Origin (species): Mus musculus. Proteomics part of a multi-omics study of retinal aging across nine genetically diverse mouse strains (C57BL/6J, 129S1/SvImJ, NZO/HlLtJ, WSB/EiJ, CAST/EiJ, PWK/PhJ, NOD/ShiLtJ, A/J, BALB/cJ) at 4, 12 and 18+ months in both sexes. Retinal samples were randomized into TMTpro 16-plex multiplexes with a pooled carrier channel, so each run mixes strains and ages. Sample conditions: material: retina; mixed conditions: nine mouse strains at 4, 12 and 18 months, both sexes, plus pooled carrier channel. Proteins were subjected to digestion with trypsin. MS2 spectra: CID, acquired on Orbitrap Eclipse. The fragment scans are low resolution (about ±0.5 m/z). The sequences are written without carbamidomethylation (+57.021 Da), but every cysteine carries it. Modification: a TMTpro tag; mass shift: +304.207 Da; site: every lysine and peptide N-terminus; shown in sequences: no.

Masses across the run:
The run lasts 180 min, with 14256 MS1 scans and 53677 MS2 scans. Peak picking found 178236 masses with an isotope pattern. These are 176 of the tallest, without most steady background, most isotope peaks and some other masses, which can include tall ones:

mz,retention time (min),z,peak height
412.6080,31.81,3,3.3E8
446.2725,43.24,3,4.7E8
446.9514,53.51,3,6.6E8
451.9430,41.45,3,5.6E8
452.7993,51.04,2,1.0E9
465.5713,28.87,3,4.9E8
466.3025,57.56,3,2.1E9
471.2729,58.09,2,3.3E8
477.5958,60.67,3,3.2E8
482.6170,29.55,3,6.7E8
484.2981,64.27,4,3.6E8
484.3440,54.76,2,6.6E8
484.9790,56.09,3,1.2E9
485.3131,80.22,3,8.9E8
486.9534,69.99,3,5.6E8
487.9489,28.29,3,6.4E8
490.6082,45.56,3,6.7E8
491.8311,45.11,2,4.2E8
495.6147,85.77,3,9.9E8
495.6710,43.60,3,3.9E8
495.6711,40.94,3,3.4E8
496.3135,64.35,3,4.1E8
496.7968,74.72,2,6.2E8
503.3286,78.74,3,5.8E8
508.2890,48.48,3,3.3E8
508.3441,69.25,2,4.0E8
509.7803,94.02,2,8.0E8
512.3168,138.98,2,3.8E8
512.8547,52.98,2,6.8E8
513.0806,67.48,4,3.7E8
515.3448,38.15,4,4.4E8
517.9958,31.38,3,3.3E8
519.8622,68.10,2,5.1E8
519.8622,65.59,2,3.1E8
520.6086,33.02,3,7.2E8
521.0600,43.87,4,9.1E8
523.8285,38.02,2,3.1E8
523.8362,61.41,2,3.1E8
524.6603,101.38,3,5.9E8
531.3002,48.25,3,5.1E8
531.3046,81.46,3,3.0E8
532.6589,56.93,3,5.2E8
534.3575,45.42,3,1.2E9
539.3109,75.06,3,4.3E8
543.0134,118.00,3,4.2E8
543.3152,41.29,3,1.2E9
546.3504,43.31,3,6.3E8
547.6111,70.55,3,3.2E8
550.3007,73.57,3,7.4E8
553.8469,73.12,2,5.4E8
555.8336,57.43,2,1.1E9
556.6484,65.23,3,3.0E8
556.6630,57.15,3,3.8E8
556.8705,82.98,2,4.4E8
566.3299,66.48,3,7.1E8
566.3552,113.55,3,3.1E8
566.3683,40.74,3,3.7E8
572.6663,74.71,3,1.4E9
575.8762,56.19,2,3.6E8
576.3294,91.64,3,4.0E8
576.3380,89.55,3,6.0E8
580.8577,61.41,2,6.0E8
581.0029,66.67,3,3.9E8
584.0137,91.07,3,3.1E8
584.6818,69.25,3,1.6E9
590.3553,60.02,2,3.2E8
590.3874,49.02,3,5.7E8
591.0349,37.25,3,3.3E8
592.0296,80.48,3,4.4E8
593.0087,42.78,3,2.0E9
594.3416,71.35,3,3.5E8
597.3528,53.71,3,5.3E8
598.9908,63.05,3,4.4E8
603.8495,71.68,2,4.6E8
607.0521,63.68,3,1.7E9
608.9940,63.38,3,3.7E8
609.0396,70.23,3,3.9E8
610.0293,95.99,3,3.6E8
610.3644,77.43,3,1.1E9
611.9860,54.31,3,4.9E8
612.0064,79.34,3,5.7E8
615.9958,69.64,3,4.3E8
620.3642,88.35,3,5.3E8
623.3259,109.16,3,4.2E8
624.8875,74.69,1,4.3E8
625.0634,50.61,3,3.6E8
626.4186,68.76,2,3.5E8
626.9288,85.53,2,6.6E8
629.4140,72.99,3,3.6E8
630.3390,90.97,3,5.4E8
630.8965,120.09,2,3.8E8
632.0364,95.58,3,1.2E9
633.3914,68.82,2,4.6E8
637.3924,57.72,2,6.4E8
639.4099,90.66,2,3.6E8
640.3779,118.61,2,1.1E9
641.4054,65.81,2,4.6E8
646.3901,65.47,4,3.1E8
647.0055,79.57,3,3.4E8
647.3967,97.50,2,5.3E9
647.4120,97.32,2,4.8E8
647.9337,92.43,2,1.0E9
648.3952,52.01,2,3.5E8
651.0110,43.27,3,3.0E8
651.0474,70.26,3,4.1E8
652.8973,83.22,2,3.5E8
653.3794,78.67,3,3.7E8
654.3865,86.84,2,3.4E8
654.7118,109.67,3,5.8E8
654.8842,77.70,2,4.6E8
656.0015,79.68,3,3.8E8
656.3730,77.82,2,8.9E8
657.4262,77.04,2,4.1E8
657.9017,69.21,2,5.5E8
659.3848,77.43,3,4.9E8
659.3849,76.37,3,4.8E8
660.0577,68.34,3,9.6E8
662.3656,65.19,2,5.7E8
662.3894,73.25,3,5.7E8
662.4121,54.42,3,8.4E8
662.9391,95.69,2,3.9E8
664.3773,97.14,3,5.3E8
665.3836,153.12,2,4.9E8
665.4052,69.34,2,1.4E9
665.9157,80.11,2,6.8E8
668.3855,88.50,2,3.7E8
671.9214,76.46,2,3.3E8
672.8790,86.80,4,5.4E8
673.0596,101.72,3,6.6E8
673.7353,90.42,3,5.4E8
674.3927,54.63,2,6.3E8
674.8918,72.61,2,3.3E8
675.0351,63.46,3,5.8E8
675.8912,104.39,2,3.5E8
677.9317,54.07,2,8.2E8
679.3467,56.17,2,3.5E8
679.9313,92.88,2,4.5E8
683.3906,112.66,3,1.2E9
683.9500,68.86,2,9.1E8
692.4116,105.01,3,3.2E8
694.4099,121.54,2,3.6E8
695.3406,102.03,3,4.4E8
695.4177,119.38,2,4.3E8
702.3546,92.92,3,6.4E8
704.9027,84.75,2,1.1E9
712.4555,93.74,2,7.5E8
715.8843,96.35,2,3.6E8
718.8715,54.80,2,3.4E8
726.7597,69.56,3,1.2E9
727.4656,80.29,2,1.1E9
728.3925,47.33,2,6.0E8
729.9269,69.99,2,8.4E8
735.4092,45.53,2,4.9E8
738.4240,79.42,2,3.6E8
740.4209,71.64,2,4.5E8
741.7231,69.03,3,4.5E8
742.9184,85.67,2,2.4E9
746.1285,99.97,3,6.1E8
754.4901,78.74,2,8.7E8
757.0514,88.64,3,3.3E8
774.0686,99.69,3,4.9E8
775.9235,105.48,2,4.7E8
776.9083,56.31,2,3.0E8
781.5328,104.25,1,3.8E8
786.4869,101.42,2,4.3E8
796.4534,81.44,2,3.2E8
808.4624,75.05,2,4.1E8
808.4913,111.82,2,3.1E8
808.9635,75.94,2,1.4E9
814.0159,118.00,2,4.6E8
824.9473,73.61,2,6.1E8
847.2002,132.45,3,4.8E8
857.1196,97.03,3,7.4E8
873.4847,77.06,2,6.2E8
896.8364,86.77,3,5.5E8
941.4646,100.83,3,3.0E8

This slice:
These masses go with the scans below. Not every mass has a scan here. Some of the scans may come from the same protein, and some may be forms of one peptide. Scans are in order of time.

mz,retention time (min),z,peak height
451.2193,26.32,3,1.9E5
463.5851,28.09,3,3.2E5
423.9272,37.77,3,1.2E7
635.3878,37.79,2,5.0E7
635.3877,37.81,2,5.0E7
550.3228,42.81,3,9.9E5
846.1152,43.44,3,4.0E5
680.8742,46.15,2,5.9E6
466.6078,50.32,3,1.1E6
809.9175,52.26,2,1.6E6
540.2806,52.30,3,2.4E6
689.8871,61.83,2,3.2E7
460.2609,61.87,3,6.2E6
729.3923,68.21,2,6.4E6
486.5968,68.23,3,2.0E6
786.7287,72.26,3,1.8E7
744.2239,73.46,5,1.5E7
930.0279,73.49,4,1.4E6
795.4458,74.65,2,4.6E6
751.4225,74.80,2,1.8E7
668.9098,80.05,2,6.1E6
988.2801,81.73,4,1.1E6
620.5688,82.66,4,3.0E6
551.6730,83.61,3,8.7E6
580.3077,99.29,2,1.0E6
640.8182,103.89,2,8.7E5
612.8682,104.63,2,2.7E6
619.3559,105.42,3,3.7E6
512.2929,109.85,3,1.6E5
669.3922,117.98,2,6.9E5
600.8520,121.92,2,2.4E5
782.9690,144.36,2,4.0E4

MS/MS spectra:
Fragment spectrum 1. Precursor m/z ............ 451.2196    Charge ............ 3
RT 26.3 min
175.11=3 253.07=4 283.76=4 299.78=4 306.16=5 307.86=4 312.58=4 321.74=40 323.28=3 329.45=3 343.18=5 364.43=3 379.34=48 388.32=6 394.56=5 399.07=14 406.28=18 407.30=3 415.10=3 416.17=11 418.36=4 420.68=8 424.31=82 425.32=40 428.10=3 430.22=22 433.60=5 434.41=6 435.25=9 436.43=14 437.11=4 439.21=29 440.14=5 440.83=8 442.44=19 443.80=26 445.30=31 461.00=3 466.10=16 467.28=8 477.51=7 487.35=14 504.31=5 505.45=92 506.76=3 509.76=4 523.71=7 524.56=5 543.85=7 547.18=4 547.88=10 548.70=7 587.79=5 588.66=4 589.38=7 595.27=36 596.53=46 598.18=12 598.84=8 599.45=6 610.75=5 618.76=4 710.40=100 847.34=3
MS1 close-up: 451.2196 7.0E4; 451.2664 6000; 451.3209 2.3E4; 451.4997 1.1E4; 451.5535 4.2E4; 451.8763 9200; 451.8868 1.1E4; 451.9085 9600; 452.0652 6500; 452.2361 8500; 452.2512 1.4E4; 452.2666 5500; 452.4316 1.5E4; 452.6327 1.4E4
Putative peptide: TVHDECMR
ID confidence: near certain, 99%
Fragment annotation: 175.11 is y1 | 306.16 is y2 | 321.74 is b3++ | 379.34 is b4++ | 406.28 is b1 | 407.30 is b1 isotope | 424.31 is y6++ | 443.80 is b5++ | 445.30 is prec-H2O+++ | 466.10 is y3 | 487.35 is b2-H2O | 505.45 is b2 | 589.38 is b7++ | 595.27 is y4 | 710.40 is y5 | 847.34 is y6

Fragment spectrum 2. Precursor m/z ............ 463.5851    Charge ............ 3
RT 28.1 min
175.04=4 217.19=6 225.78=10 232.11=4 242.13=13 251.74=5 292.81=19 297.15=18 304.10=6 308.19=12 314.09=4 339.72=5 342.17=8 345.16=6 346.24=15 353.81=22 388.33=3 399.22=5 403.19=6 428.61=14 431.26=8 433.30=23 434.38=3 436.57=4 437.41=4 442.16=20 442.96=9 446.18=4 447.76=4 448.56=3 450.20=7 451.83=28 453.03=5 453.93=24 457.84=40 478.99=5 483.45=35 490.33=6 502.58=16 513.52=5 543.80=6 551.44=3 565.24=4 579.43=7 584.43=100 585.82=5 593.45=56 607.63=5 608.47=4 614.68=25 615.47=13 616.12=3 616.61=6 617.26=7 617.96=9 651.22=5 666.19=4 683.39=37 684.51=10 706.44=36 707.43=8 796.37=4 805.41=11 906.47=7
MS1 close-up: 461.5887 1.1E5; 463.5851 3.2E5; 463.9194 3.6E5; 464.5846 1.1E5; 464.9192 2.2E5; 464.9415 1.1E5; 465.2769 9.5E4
Putative peptide: QCLVTHNGR
ID confidence: near certain, 99%
Fragment annotation: 175.04 is y1 | 232.11 is y2 | 242.13 is y4++ | 292.81 is y5++ | 342.17 is y6++ | 346.24 is y3 | 353.81 is b3++ | 433.30 is b1 | 434.38 is b1 isotope | 453.93 is b5++ | 457.84 is prec-H2O+++ | 478.99 is y8++ | 483.45 is y4 | 579.43 is b7++ | 584.43 is y5 | 593.45 is b2 | 683.39 is y6 | 684.51 is y6 isotope | 706.44 is b3 | 707.43 is b3 isotope | 796.37 is y7 | 805.41 is b4 | 906.47 is b5

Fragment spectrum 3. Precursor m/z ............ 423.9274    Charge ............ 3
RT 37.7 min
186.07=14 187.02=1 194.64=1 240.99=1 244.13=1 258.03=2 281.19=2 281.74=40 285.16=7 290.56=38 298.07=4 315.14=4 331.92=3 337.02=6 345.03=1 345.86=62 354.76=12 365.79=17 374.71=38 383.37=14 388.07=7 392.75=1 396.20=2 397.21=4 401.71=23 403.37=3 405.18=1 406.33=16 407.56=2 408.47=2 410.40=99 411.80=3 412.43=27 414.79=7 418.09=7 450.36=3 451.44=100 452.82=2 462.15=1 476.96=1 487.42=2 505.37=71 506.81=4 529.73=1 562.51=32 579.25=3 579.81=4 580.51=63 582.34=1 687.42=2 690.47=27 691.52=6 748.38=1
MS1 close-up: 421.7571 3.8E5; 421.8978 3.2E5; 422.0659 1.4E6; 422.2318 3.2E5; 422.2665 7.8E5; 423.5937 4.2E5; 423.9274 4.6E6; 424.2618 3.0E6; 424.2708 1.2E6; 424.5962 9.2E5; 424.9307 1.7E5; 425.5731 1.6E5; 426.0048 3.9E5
Putative peptide: LSGEGAK
ID confidence: near certain, 99%
Fragment annotation: 290.56 is y3++ | 354.76 is y4++ | 365.79 is b5-H2O++ | 374.71 is b5++ | 383.37 is y5++ | 410.40 is b6++ | 451.44 is y1 | 505.37 is b2 | 562.51 is b3 | 690.47 is y4-H2O

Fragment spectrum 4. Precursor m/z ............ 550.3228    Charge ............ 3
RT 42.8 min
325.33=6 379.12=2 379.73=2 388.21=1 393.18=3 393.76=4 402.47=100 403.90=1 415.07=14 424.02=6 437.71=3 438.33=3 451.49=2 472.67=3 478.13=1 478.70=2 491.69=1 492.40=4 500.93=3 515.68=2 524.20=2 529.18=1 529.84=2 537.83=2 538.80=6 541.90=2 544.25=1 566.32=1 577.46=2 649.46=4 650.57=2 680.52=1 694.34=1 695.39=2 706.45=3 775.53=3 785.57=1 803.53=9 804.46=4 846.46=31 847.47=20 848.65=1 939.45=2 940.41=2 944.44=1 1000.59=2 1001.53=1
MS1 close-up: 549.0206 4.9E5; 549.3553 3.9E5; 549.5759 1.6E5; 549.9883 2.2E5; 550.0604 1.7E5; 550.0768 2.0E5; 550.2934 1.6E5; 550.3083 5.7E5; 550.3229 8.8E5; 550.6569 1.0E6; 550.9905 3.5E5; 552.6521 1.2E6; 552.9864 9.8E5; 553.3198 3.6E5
Putative peptide: GQSPTAPGPTK
ID confidence: near certain, 99%
Fragment annotation: 325.33 is y3++ | 402.47 is y5++ | 415.07 is b6-H2O++ | 424.02 is b6++ | 437.71 is y6++ | 451.49 is y1 | 500.93 is b8++ | 649.46 is y3 | 650.57 is y3 isotope | 706.45 is y4 | 775.53 is b5 | 803.53 is y5 | 804.46 is y5 isotope | 846.46 is b6 | 847.47 is b6 isotope | 1000.59 is b8 | 1001.53 is b8 isotope

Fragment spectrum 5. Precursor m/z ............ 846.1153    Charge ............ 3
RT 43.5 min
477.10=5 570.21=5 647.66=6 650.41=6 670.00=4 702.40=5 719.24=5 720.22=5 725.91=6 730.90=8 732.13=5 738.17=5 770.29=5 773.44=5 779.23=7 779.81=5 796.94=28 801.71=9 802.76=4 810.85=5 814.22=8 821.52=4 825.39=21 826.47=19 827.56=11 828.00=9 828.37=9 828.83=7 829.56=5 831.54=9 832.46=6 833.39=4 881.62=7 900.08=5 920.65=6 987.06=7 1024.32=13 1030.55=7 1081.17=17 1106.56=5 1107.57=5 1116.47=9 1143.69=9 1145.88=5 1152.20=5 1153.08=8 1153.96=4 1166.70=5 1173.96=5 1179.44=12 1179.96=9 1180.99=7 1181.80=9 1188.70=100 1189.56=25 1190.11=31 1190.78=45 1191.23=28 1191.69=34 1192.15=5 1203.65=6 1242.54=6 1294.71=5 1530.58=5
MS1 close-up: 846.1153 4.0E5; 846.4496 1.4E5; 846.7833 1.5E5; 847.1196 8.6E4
Putative peptide: ATSSSSSSSGVGMSVGQGR(me)GK
ID confidence: long shot, 35%
Fragment annotation: 650.41 is b12++ | 725.91 is y12++ | 825.39 is b6 | 900.08 is y16++ | 920.65 is y6 | 987.06 is y18++ | 1030.55 is y19++ | 1081.17 is y20++ | 1106.56 is y8 | 1143.69 is b10 | 1242.54 is b11 | 1294.71 is y10

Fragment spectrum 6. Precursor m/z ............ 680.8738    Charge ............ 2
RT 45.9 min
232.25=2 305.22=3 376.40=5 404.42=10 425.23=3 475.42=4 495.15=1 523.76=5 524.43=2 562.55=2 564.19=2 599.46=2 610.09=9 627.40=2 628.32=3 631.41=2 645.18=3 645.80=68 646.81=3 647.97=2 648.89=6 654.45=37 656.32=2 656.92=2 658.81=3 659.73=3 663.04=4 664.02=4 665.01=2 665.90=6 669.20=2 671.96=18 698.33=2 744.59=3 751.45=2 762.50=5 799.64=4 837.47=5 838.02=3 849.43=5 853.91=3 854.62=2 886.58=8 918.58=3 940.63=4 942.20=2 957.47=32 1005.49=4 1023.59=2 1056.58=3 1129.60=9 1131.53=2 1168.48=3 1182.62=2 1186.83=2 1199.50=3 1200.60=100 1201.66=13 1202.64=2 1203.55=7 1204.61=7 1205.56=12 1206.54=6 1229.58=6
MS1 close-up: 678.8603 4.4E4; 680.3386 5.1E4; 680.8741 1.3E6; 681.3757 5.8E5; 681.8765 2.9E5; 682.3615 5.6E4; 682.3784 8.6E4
Putative peptide: VASTVSSSYR
ID confidence: near certain, 99%
Fragment annotation: 376.40 is a1 | 404.42 is b1 | 425.23 is y3 | 475.42 is b2 | 562.55 is b3 | 671.96 is prec-H2O++ | 744.59 is b5-H2O | 762.50 is b5 | 849.43 is b6 | 886.58 is y8 | 918.58 is b7-H2O | 957.47 is y9 | 1005.49 is b8-H2O | 1023.59 is b8 | 1186.83 is b9

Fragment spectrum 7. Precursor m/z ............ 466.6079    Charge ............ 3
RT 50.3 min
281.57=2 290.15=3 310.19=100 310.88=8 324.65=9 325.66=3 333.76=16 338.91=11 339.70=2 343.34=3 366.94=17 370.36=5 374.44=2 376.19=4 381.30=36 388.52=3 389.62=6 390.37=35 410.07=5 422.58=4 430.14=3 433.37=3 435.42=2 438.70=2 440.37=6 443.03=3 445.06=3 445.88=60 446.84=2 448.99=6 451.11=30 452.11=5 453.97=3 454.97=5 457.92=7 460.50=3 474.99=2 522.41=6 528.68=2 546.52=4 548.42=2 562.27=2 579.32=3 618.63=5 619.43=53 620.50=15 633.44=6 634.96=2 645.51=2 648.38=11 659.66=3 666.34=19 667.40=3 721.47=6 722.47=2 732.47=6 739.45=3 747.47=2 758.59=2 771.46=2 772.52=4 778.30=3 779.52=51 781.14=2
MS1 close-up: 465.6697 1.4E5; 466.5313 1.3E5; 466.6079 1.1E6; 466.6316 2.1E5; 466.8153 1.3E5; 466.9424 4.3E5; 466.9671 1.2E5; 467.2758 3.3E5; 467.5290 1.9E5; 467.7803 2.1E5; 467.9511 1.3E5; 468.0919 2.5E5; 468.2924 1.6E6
Putative peptide: CNSLPAK
ID confidence: near certain, 99%
Fragment annotation: 310.19 is y3++ | 333.76 is b3++ | 366.94 is y4++ | 381.30 is b4-H2O++ | 390.37 is b4++ | 433.37 is y1-H2O | 522.41 is y2 | 579.32 is b2 | 619.43 is y3 | 620.50 is y3 isotope | 648.38 is b3-H2O | 666.34 is b3 | 667.40 is b3 isotope | 732.47 is y4 | 779.52 is b4

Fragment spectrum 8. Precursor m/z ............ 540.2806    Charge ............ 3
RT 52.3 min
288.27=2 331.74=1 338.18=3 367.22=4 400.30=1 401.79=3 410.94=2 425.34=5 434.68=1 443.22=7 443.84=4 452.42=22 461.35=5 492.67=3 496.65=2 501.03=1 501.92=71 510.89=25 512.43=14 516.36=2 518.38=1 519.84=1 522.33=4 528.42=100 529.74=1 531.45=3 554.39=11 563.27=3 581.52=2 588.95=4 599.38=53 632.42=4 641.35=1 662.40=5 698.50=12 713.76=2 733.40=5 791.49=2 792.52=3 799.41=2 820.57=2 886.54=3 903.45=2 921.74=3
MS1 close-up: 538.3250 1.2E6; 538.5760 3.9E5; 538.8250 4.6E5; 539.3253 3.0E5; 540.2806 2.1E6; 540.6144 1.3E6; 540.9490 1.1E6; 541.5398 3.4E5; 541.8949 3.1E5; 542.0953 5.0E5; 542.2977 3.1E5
Relative to scan 6, the neutral mass is about 258.09 Da heavier. Recurring here: that scan's y3 and y8. Shifted by that mass: scan 6's b1 to 662.40 (b3 here), b2 to 733.40 (b4 here).
Putative peptide: EEVASTVSSSYR
ID confidence: near certain, 99%
Fragment annotation: 338.18 is y2 | 425.34 is y3 | 443.84 is y8++ | 452.42 is b6-H2O++ | 461.35 is b6++ | 501.92 is b7-H2O++ | 510.89 is b7++ | 512.43 is y4 | 528.42 is y10++ | 554.39 is b8++ | 563.27 is b2 | 588.95 is b9-H2O++ | 599.38 is y5 | 632.42 is b10-H2O++ | 662.40 is b3 | 698.50 is y6 | 733.40 is b4 | 799.41 is y7 | 886.54 is y8 | 921.74 is b6

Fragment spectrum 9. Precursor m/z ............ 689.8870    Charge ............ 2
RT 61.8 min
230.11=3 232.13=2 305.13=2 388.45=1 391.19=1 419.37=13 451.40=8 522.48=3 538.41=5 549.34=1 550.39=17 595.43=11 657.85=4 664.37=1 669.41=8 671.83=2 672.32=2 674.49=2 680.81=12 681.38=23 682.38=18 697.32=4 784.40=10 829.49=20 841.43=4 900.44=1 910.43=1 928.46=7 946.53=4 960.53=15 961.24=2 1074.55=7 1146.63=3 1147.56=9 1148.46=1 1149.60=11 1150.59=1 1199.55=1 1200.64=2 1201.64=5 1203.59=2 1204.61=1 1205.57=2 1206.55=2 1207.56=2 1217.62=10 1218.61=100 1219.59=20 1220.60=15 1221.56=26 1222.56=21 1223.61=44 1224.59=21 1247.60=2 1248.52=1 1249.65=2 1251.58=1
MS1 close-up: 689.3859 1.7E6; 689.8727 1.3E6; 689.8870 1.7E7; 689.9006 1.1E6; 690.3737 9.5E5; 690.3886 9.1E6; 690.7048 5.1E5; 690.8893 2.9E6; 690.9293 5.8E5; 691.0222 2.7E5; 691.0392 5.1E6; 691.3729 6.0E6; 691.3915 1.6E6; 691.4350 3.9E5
Putative peptide: NMFSGSK
ID confidence: near certain, 99%
Fragment annotation: 419.37 is b1 | 451.40 is y1 | 522.48 is a2 | 538.41 is y2 | 550.39 is b2 | 595.43 is y3 | 669.41 is a3 | 680.81 is prec-H2O++ | 697.32 is b3 | 784.40 is b4 | 829.49 is y5 | 841.43 is b5 | 910.43 is b6-H2O | 928.46 is b6 | 960.53 is y6

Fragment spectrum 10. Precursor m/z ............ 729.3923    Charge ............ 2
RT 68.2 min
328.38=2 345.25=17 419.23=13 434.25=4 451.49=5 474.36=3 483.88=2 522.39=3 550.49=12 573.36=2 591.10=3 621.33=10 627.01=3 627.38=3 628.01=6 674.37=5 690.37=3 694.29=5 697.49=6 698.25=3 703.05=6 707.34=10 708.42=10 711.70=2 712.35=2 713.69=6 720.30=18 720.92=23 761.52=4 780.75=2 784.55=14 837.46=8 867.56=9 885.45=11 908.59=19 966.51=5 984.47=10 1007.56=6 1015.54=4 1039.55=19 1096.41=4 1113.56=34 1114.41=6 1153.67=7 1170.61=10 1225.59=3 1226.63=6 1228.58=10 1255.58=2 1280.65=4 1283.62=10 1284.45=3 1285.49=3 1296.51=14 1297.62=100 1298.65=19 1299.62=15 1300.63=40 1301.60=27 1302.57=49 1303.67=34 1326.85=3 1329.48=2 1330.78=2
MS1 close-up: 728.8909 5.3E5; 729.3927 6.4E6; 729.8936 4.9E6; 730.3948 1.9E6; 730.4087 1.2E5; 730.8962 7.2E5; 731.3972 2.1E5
Putative peptide: NMAYTVEGIR
ID confidence: near certain, 99%
Fragment annotation: 345.25 is y3 | 419.23 is b1 | 474.36 is y4 | 522.39 is a2 | 550.49 is b2 | 573.36 is y5 | 621.33 is b3 | 674.37 is y6 | 720.30 is prec-H2O++ | 784.55 is b4 | 837.46 is y7 | 867.56 is b5-H2O | 885.45 is b5 | 908.59 is y8 | 966.51 is b6-H2O | 984.47 is b6 | 1039.55 is y9 | 1113.56 is b7 | 1114.41 is b7 isotope | 1153.67 is b8-NH3 | 1170.61 is b8 | 1283.62 is b9 | 1284.45 is b9 isotope

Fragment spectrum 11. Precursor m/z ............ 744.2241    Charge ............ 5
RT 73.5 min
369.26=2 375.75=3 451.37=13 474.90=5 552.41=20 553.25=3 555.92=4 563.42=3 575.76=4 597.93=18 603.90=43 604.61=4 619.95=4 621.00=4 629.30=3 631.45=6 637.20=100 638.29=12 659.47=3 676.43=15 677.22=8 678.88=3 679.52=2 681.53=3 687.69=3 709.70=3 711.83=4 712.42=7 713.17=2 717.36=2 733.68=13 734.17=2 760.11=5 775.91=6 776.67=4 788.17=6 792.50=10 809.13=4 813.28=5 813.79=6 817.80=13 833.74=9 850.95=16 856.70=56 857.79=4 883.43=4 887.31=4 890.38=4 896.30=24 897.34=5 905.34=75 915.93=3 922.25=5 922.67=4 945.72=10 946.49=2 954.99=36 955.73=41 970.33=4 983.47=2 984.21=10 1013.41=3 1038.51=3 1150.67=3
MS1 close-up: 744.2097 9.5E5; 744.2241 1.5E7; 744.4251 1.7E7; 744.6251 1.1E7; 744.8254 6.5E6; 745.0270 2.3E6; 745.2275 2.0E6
Putative peptide: KPYQLIAQDNEPEKPVADSETK
ID confidence: near certain, 99%
Fragment annotation: 451.37 is y1 | 552.41 is y2 | 553.25 is y2 isotope | 597.93 is y11-H2O+++ | 603.90 is y11+++ | 676.43 is b6++ | 681.53 is y3 | 833.74 is b9++ | 856.70 is b14+++ or y10++ | 883.43 is y5 | 896.30 is y11-H2O++ | 905.34 is y11++ | 945.72 is b17+++ | 954.99 is b11++ | 984.21 is b18+++ | 1150.67 is y8

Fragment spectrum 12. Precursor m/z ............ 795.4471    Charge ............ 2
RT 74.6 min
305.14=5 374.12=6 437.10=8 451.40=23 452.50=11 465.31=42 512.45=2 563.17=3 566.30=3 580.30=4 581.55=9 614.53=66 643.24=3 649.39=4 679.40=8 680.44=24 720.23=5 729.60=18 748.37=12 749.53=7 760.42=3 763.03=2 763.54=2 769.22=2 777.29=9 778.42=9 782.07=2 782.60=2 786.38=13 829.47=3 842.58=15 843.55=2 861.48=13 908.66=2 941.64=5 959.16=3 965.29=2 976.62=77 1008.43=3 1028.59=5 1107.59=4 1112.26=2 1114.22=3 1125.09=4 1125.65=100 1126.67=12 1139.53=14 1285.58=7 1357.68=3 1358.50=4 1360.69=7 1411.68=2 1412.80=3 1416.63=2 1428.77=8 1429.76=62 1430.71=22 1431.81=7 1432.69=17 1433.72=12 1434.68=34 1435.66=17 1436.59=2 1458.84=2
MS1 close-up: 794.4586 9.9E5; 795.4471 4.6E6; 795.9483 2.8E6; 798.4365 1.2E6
Putative peptide: CPSVLDYK
ID confidence: near certain, 99%
Fragment annotation: 437.10 is a1 | 451.40 is y1 | 465.31 is b1 | 614.53 is y2 | 649.39 is b3 | 729.60 is y3 | 748.37 is b4 | 749.53 is b4 isotope | 786.38 is prec-H2O++ | 842.58 is y4 | 861.48 is b5 | 941.64 is y5 | 976.62 is b6 | 1028.59 is y6 | 1107.59 is y7-H2O | 1125.65 is y7 | 1126.67 is y7 isotope | 1139.53 is b7

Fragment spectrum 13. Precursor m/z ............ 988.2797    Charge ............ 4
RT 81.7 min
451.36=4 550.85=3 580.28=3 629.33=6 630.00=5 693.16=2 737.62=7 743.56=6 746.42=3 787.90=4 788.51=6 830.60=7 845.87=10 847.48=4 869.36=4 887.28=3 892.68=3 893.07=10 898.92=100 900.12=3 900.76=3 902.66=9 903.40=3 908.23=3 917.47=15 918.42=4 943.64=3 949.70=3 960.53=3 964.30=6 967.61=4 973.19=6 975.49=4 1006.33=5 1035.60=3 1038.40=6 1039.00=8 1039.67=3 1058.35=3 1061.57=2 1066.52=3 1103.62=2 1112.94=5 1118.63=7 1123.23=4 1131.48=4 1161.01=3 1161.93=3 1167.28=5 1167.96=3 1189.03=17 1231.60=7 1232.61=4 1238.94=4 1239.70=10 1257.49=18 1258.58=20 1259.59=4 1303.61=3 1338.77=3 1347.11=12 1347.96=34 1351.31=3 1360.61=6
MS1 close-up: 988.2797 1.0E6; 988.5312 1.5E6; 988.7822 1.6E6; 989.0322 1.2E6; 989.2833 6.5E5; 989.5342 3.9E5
Putative peptide: AVDGVTLTGINQTGDQSGQNKPGSVSSYEK
ID confidence: near certain, 99%
Fragment annotation: 451.36 is y1 | 580.28 is y2 | 743.56 is y3 | 746.42 is b5 | 830.60 is y4 | 845.87 is y10++ | 847.48 is b6 | 902.66 is y11++ | 917.47 is y5 | 918.42 is y5 isotope | 960.53 is b7 | 1061.57 is b8 | 1103.62 is y7 | 1118.63 is b9 | 1189.03 is y17++ | 1231.60 is b10 | 1232.61 is b10 isotope | 1257.49 is y9 | 1347.11 is b21++

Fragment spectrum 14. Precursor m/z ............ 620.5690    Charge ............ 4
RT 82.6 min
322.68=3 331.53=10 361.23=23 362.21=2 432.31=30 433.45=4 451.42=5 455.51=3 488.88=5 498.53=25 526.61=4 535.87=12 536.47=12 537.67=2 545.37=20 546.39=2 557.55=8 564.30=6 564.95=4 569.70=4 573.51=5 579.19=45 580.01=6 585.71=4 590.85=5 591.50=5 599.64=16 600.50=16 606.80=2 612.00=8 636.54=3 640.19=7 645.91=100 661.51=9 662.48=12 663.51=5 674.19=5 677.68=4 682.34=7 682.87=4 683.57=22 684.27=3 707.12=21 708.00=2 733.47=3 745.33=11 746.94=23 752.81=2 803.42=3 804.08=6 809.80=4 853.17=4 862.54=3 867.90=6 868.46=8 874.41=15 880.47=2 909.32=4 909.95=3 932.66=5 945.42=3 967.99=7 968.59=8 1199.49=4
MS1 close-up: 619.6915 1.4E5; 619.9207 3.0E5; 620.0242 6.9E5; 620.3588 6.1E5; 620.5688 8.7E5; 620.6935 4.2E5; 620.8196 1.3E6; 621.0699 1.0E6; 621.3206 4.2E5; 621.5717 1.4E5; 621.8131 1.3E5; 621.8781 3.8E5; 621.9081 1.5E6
Putative peptide: QASAAENHIHELEEALAGER
ID confidence: near certain, 99%
Fragment annotation: 361.23 is y3 | 362.21 is y3 isotope | 432.31 is y4 | 498.53 is b11+++ | 545.37 is y5 | 546.39 is y5 isotope | 557.55 is b8++ | 579.19 is b13+++ | 591.50 is b3 | 645.91 is b15+++ | 662.48 is b4 | 663.51 is b4 isotope | 707.12 is b17+++ | 733.47 is b5 | 745.33 is y7 | 746.94 is b11++ | 803.42 is b12++ | 862.54 is b6 | 874.41 is y8 | 932.66 is b14++ | 967.99 is b15++

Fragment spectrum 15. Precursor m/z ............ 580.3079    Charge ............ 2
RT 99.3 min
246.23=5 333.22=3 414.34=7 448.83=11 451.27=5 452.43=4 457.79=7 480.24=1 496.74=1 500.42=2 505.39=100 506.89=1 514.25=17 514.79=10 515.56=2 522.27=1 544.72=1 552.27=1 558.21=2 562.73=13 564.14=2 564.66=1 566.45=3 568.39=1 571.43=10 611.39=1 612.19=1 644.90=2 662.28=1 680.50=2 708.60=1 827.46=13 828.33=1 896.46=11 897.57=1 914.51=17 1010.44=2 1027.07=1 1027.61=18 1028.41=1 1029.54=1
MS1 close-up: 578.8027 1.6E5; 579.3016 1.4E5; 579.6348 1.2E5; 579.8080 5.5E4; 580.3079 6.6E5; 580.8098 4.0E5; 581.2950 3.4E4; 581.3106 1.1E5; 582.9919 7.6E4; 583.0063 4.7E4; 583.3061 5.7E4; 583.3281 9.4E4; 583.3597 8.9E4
Putative peptide: FNNFSLN
ID confidence: near certain, 99%
Fragment annotation: 246.23 is y2 | 333.22 is y3 | 566.45 is b2 | 571.43 is prec-H2O++ | 680.50 is b3 | 827.46 is b4 | 828.33 is b4 isotope | 896.46 is b5-H2O | 914.51 is b5 | 1027.61 is b6

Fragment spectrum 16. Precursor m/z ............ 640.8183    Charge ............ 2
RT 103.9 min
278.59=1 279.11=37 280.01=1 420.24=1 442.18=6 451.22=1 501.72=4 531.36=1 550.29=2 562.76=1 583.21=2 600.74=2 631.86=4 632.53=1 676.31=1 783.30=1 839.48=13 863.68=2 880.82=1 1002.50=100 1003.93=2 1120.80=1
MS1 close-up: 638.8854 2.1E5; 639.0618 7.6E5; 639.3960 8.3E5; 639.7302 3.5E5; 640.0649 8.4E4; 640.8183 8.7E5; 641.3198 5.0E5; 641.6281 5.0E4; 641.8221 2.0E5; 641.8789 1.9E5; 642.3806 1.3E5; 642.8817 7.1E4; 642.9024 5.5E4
Putative peptide: AWNYYPY
ID confidence: near certain, 98%
Fragment annotation: 279.11 is y2 | 442.18 is y3 | 631.86 is prec-H2O++ | 839.48 is b4 | 1002.50 is b5

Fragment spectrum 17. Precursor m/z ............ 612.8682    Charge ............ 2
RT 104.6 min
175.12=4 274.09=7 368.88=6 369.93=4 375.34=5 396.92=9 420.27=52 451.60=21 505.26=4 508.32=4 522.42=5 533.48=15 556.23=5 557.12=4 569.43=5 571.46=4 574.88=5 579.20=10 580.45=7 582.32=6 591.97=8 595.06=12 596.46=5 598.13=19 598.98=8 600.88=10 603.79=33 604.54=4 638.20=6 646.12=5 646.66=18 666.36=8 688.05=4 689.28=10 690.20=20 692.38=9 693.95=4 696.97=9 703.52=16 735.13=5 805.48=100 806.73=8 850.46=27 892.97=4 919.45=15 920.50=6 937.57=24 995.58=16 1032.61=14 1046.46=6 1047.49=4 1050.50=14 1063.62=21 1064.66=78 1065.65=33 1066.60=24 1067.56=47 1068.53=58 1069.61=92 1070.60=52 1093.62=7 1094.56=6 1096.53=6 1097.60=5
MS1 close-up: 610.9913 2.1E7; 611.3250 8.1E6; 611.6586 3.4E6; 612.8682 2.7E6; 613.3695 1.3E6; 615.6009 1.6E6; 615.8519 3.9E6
Putative peptide: DLLGFSLR
ID confidence: near certain, 99%
Fragment annotation: 175.12 is y1 | 375.34 is y3 | 420.27 is b1 | 522.42 is y4 | 533.48 is b2 | 579.20 is y5 | 603.79 is prec-H2O++ | 646.66 is b3 | 692.38 is y6 | 703.52 is b4 | 805.48 is y7 | 850.46 is b5 | 919.45 is b6-H2O | 920.50 is b6-H2O isotope | 937.57 is b6 | 1032.61 is b7-H2O | 1050.50 is b7

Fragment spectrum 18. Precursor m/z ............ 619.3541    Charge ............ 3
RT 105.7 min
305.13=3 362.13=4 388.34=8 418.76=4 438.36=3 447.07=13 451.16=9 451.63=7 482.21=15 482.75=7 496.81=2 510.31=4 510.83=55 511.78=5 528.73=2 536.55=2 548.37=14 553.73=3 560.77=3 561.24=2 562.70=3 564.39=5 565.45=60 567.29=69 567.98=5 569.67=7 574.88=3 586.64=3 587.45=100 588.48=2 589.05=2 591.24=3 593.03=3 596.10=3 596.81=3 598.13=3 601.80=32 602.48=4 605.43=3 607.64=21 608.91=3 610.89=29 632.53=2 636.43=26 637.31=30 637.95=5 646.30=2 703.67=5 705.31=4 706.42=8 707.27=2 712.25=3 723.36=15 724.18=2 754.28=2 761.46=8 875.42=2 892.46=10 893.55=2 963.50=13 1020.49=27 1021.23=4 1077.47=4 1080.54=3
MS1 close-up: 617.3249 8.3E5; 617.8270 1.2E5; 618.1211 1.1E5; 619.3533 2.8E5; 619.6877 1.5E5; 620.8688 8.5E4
Putative peptide: IEDVMAGLSANK
ID confidence: near certain, 99%
Fragment annotation: 447.07 is y6++ or b5++ | 451.16 is y1 | 482.21 is b6++ | 510.83 is b7++ | 548.37 is y8++ | 565.45 is y2 | 567.29 is b8++ | 601.80 is b9-H2O++ | 610.89 is b9++ | 636.43 is y3 | 637.31 is b10-H2O++ | 706.42 is y4-NH3 | 707.27 is y4-NH3 isotope | 723.36 is y4 | 724.18 is y4 isotope | 761.46 is b4 | 892.46 is b5 | 963.50 is b6 | 1020.49 is b7

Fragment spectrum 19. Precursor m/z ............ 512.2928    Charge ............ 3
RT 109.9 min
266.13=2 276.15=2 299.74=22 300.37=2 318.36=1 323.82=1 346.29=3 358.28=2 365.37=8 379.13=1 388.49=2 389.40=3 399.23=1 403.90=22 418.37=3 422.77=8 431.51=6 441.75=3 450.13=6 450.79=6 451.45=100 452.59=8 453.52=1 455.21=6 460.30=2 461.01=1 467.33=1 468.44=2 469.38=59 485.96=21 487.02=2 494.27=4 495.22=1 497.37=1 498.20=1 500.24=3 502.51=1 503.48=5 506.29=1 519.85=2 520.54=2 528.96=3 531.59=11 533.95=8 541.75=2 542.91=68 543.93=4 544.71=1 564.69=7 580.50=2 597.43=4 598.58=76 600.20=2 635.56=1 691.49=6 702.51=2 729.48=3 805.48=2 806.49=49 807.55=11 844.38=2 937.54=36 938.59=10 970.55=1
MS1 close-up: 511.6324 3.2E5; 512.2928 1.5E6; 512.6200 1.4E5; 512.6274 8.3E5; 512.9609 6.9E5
Putative peptide: LLCDMFK
ID confidence: near certain, 99%
Fragment annotation: 299.74 is y2++ | 365.37 is y3++ | 403.90 is b4++ | 418.37 is b1 | 422.77 is y4++ | 451.45 is y1 | 452.59 is y1 isotope | 460.30 is b5-H2O++ | 469.38 is b5++ | 503.48 is a2 | 531.59 is b2 | 533.95 is b6-H2O++ | 542.91 is b6++ | 598.58 is y2 | 691.49 is b3 | 729.48 is y3 | 806.49 is b4 | 807.55 is b4 isotope | 937.54 is b5 | 938.59 is b5 isotope

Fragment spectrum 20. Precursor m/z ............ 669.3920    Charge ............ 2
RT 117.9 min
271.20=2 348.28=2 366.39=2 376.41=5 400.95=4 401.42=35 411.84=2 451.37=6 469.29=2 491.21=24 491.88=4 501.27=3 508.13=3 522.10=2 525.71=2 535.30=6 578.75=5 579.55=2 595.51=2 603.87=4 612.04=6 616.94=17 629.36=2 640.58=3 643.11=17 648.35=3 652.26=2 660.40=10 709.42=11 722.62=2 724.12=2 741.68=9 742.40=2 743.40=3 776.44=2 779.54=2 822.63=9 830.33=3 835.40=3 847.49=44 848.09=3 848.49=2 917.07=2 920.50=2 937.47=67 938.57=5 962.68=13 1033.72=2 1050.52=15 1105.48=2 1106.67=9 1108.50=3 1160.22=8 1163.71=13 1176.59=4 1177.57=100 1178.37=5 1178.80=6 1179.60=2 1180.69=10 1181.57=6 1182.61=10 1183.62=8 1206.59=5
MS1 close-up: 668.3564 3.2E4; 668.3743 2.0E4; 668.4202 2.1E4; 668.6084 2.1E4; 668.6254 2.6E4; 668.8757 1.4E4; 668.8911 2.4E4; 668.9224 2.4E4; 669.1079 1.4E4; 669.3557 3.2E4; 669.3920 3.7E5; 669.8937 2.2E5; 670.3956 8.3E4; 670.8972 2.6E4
Putative peptide: ADAFLDLIR
ID confidence: near certain, 99%
Fragment annotation: 376.41 is b1 | 401.42 is y3 | 491.21 is b2 | 660.40 is prec-H2O++ | 709.42 is b4 | 776.44 is y6 | 822.63 is b5 | 847.49 is y7 | 937.47 is b6 | 938.57 is b6 isotope | 962.68 is y8 | 1050.52 is b7 | 1163.71 is b8

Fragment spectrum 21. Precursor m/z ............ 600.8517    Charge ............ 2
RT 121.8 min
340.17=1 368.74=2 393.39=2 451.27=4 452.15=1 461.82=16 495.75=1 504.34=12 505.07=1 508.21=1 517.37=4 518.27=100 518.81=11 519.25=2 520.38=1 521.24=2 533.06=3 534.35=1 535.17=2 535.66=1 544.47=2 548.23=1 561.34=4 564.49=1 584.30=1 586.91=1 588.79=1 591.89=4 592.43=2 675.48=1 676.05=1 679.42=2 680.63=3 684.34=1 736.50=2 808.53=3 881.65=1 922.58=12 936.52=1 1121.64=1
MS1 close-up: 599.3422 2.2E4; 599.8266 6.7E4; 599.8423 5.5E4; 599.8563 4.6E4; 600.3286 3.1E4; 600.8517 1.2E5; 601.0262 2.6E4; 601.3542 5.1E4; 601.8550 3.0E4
Putative peptide: LVYQNIF
ID confidence: near certain, 98%
Fragment annotation: 504.34 is y4-NH3 | 517.37 is b2 | 591.89 is prec-H2O++ | 680.63 is b3 | 808.53 is b4 | 922.58 is b5

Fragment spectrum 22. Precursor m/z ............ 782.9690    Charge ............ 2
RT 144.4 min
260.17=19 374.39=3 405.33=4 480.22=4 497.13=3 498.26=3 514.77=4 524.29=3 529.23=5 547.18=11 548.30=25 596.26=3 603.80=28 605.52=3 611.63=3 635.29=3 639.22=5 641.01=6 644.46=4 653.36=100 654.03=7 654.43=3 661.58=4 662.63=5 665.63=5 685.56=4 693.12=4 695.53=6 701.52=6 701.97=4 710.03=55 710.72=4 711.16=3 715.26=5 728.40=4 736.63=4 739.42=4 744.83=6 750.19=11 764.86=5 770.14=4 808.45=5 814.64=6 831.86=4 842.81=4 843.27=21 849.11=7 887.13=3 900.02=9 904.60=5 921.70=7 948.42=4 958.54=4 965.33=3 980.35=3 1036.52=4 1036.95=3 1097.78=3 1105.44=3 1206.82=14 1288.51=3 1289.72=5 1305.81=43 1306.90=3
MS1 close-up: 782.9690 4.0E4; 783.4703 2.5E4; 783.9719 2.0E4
Putative peptide: YQVLLDGLVLQ
ID confidence: near certain, 99%
Fragment annotation: 260.17 is y2 | 596.26 is b2 | 644.46 is y6 | 695.53 is b3 | 739.42 is y7-H2O | 808.45 is b4 | 904.60 is b5-NH3 | 921.70 is b5 | 1036.52 is b6 | 1097.78 is y10 | 1206.82 is b8 | 1305.81 is b9 | 1306.90 is b9 isotope

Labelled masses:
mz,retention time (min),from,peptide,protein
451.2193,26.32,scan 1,TVHDECMR,Dgke
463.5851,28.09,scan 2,QCLVTHNGR,Clcn5
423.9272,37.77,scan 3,LSGEGAK,Slc25a11
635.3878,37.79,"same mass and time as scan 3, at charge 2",LSGEGAK,Slc25a11
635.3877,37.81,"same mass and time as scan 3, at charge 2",LSGEGAK,Slc25a11
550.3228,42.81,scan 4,GQSPTAPGPTK,Map6
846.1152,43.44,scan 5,ATSSSSSSSGVGMSVGQGR(me)GK (only a guess),"Lmnb2, if the peptide is right"
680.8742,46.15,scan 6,VASTVSSSYR,Map6
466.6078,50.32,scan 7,CNSLPAK,Vps29
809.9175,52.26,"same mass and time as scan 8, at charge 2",EEVASTVSSSYR,Map6
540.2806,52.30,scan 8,EEVASTVSSSYR,Map6
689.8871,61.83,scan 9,NMFSGSK,Gpi
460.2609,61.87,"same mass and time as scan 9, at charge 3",NMFSGSK,Gpi
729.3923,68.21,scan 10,NMAYTVEGIR,Uqcrc2
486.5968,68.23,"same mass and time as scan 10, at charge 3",NMAYTVEGIR,Uqcrc2
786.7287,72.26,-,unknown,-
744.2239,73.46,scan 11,KPYQLIAQDNEPEKPVADSETK,Slc1a3
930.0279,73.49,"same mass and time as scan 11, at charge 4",KPYQLIAQDNEPEKPVADSETK,Slc1a3
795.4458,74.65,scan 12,CPSVLDYK,Psat1
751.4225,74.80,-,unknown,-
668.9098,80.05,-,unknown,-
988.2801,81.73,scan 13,AVDGVTLTGINQTGDQSGQNKPGSVSSYEK,a variant or close relative of Pacsin2
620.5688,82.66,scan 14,QASAAENHIHELEEALAGER,Lmnb2
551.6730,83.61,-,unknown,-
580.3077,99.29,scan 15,FNNFSLN,Gpi
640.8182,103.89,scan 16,AWNYYPY,Pitpnc1
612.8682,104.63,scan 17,DLLGFSLR,Psat1
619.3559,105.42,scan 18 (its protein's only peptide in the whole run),IEDVMAGLSANK,Plekha7 (rests on one peptide)
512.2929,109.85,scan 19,LLCDMFK,Nr2e3
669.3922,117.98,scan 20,ADAFLDLIR,Slc1a3
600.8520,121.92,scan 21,LVYQNIF,Gnaq (or a close relative)
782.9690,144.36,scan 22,YQVLLDGLVLQ,Atp6v1e1

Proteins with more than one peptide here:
- Scans 4, 6 and 8: 3 peptides of Microtubule-associated protein 6 (Map6, Q7TSJ2). These scans cover residues 420-431 and 630-640 of its 906 residues.
- Scans 9 and 15: 2 peptides of Glucose-6-phosphate isomerase (Gpi, P06745). These scans cover residues 37-43 and 83-89 of its 558 residues.
- Scans 11 and 20: 2 peptides of Excitatory amino acid transporter 1 (Slc1a3, P56564). These scans cover residues 167-175 and 521-542 of its 543 residues.
- Scans 12 and 17: 2 peptides of Phosphoserine aminotransferase (Psat1, Q99K85). These scans cover residues 215-222 and 224-231 of its 370 residues.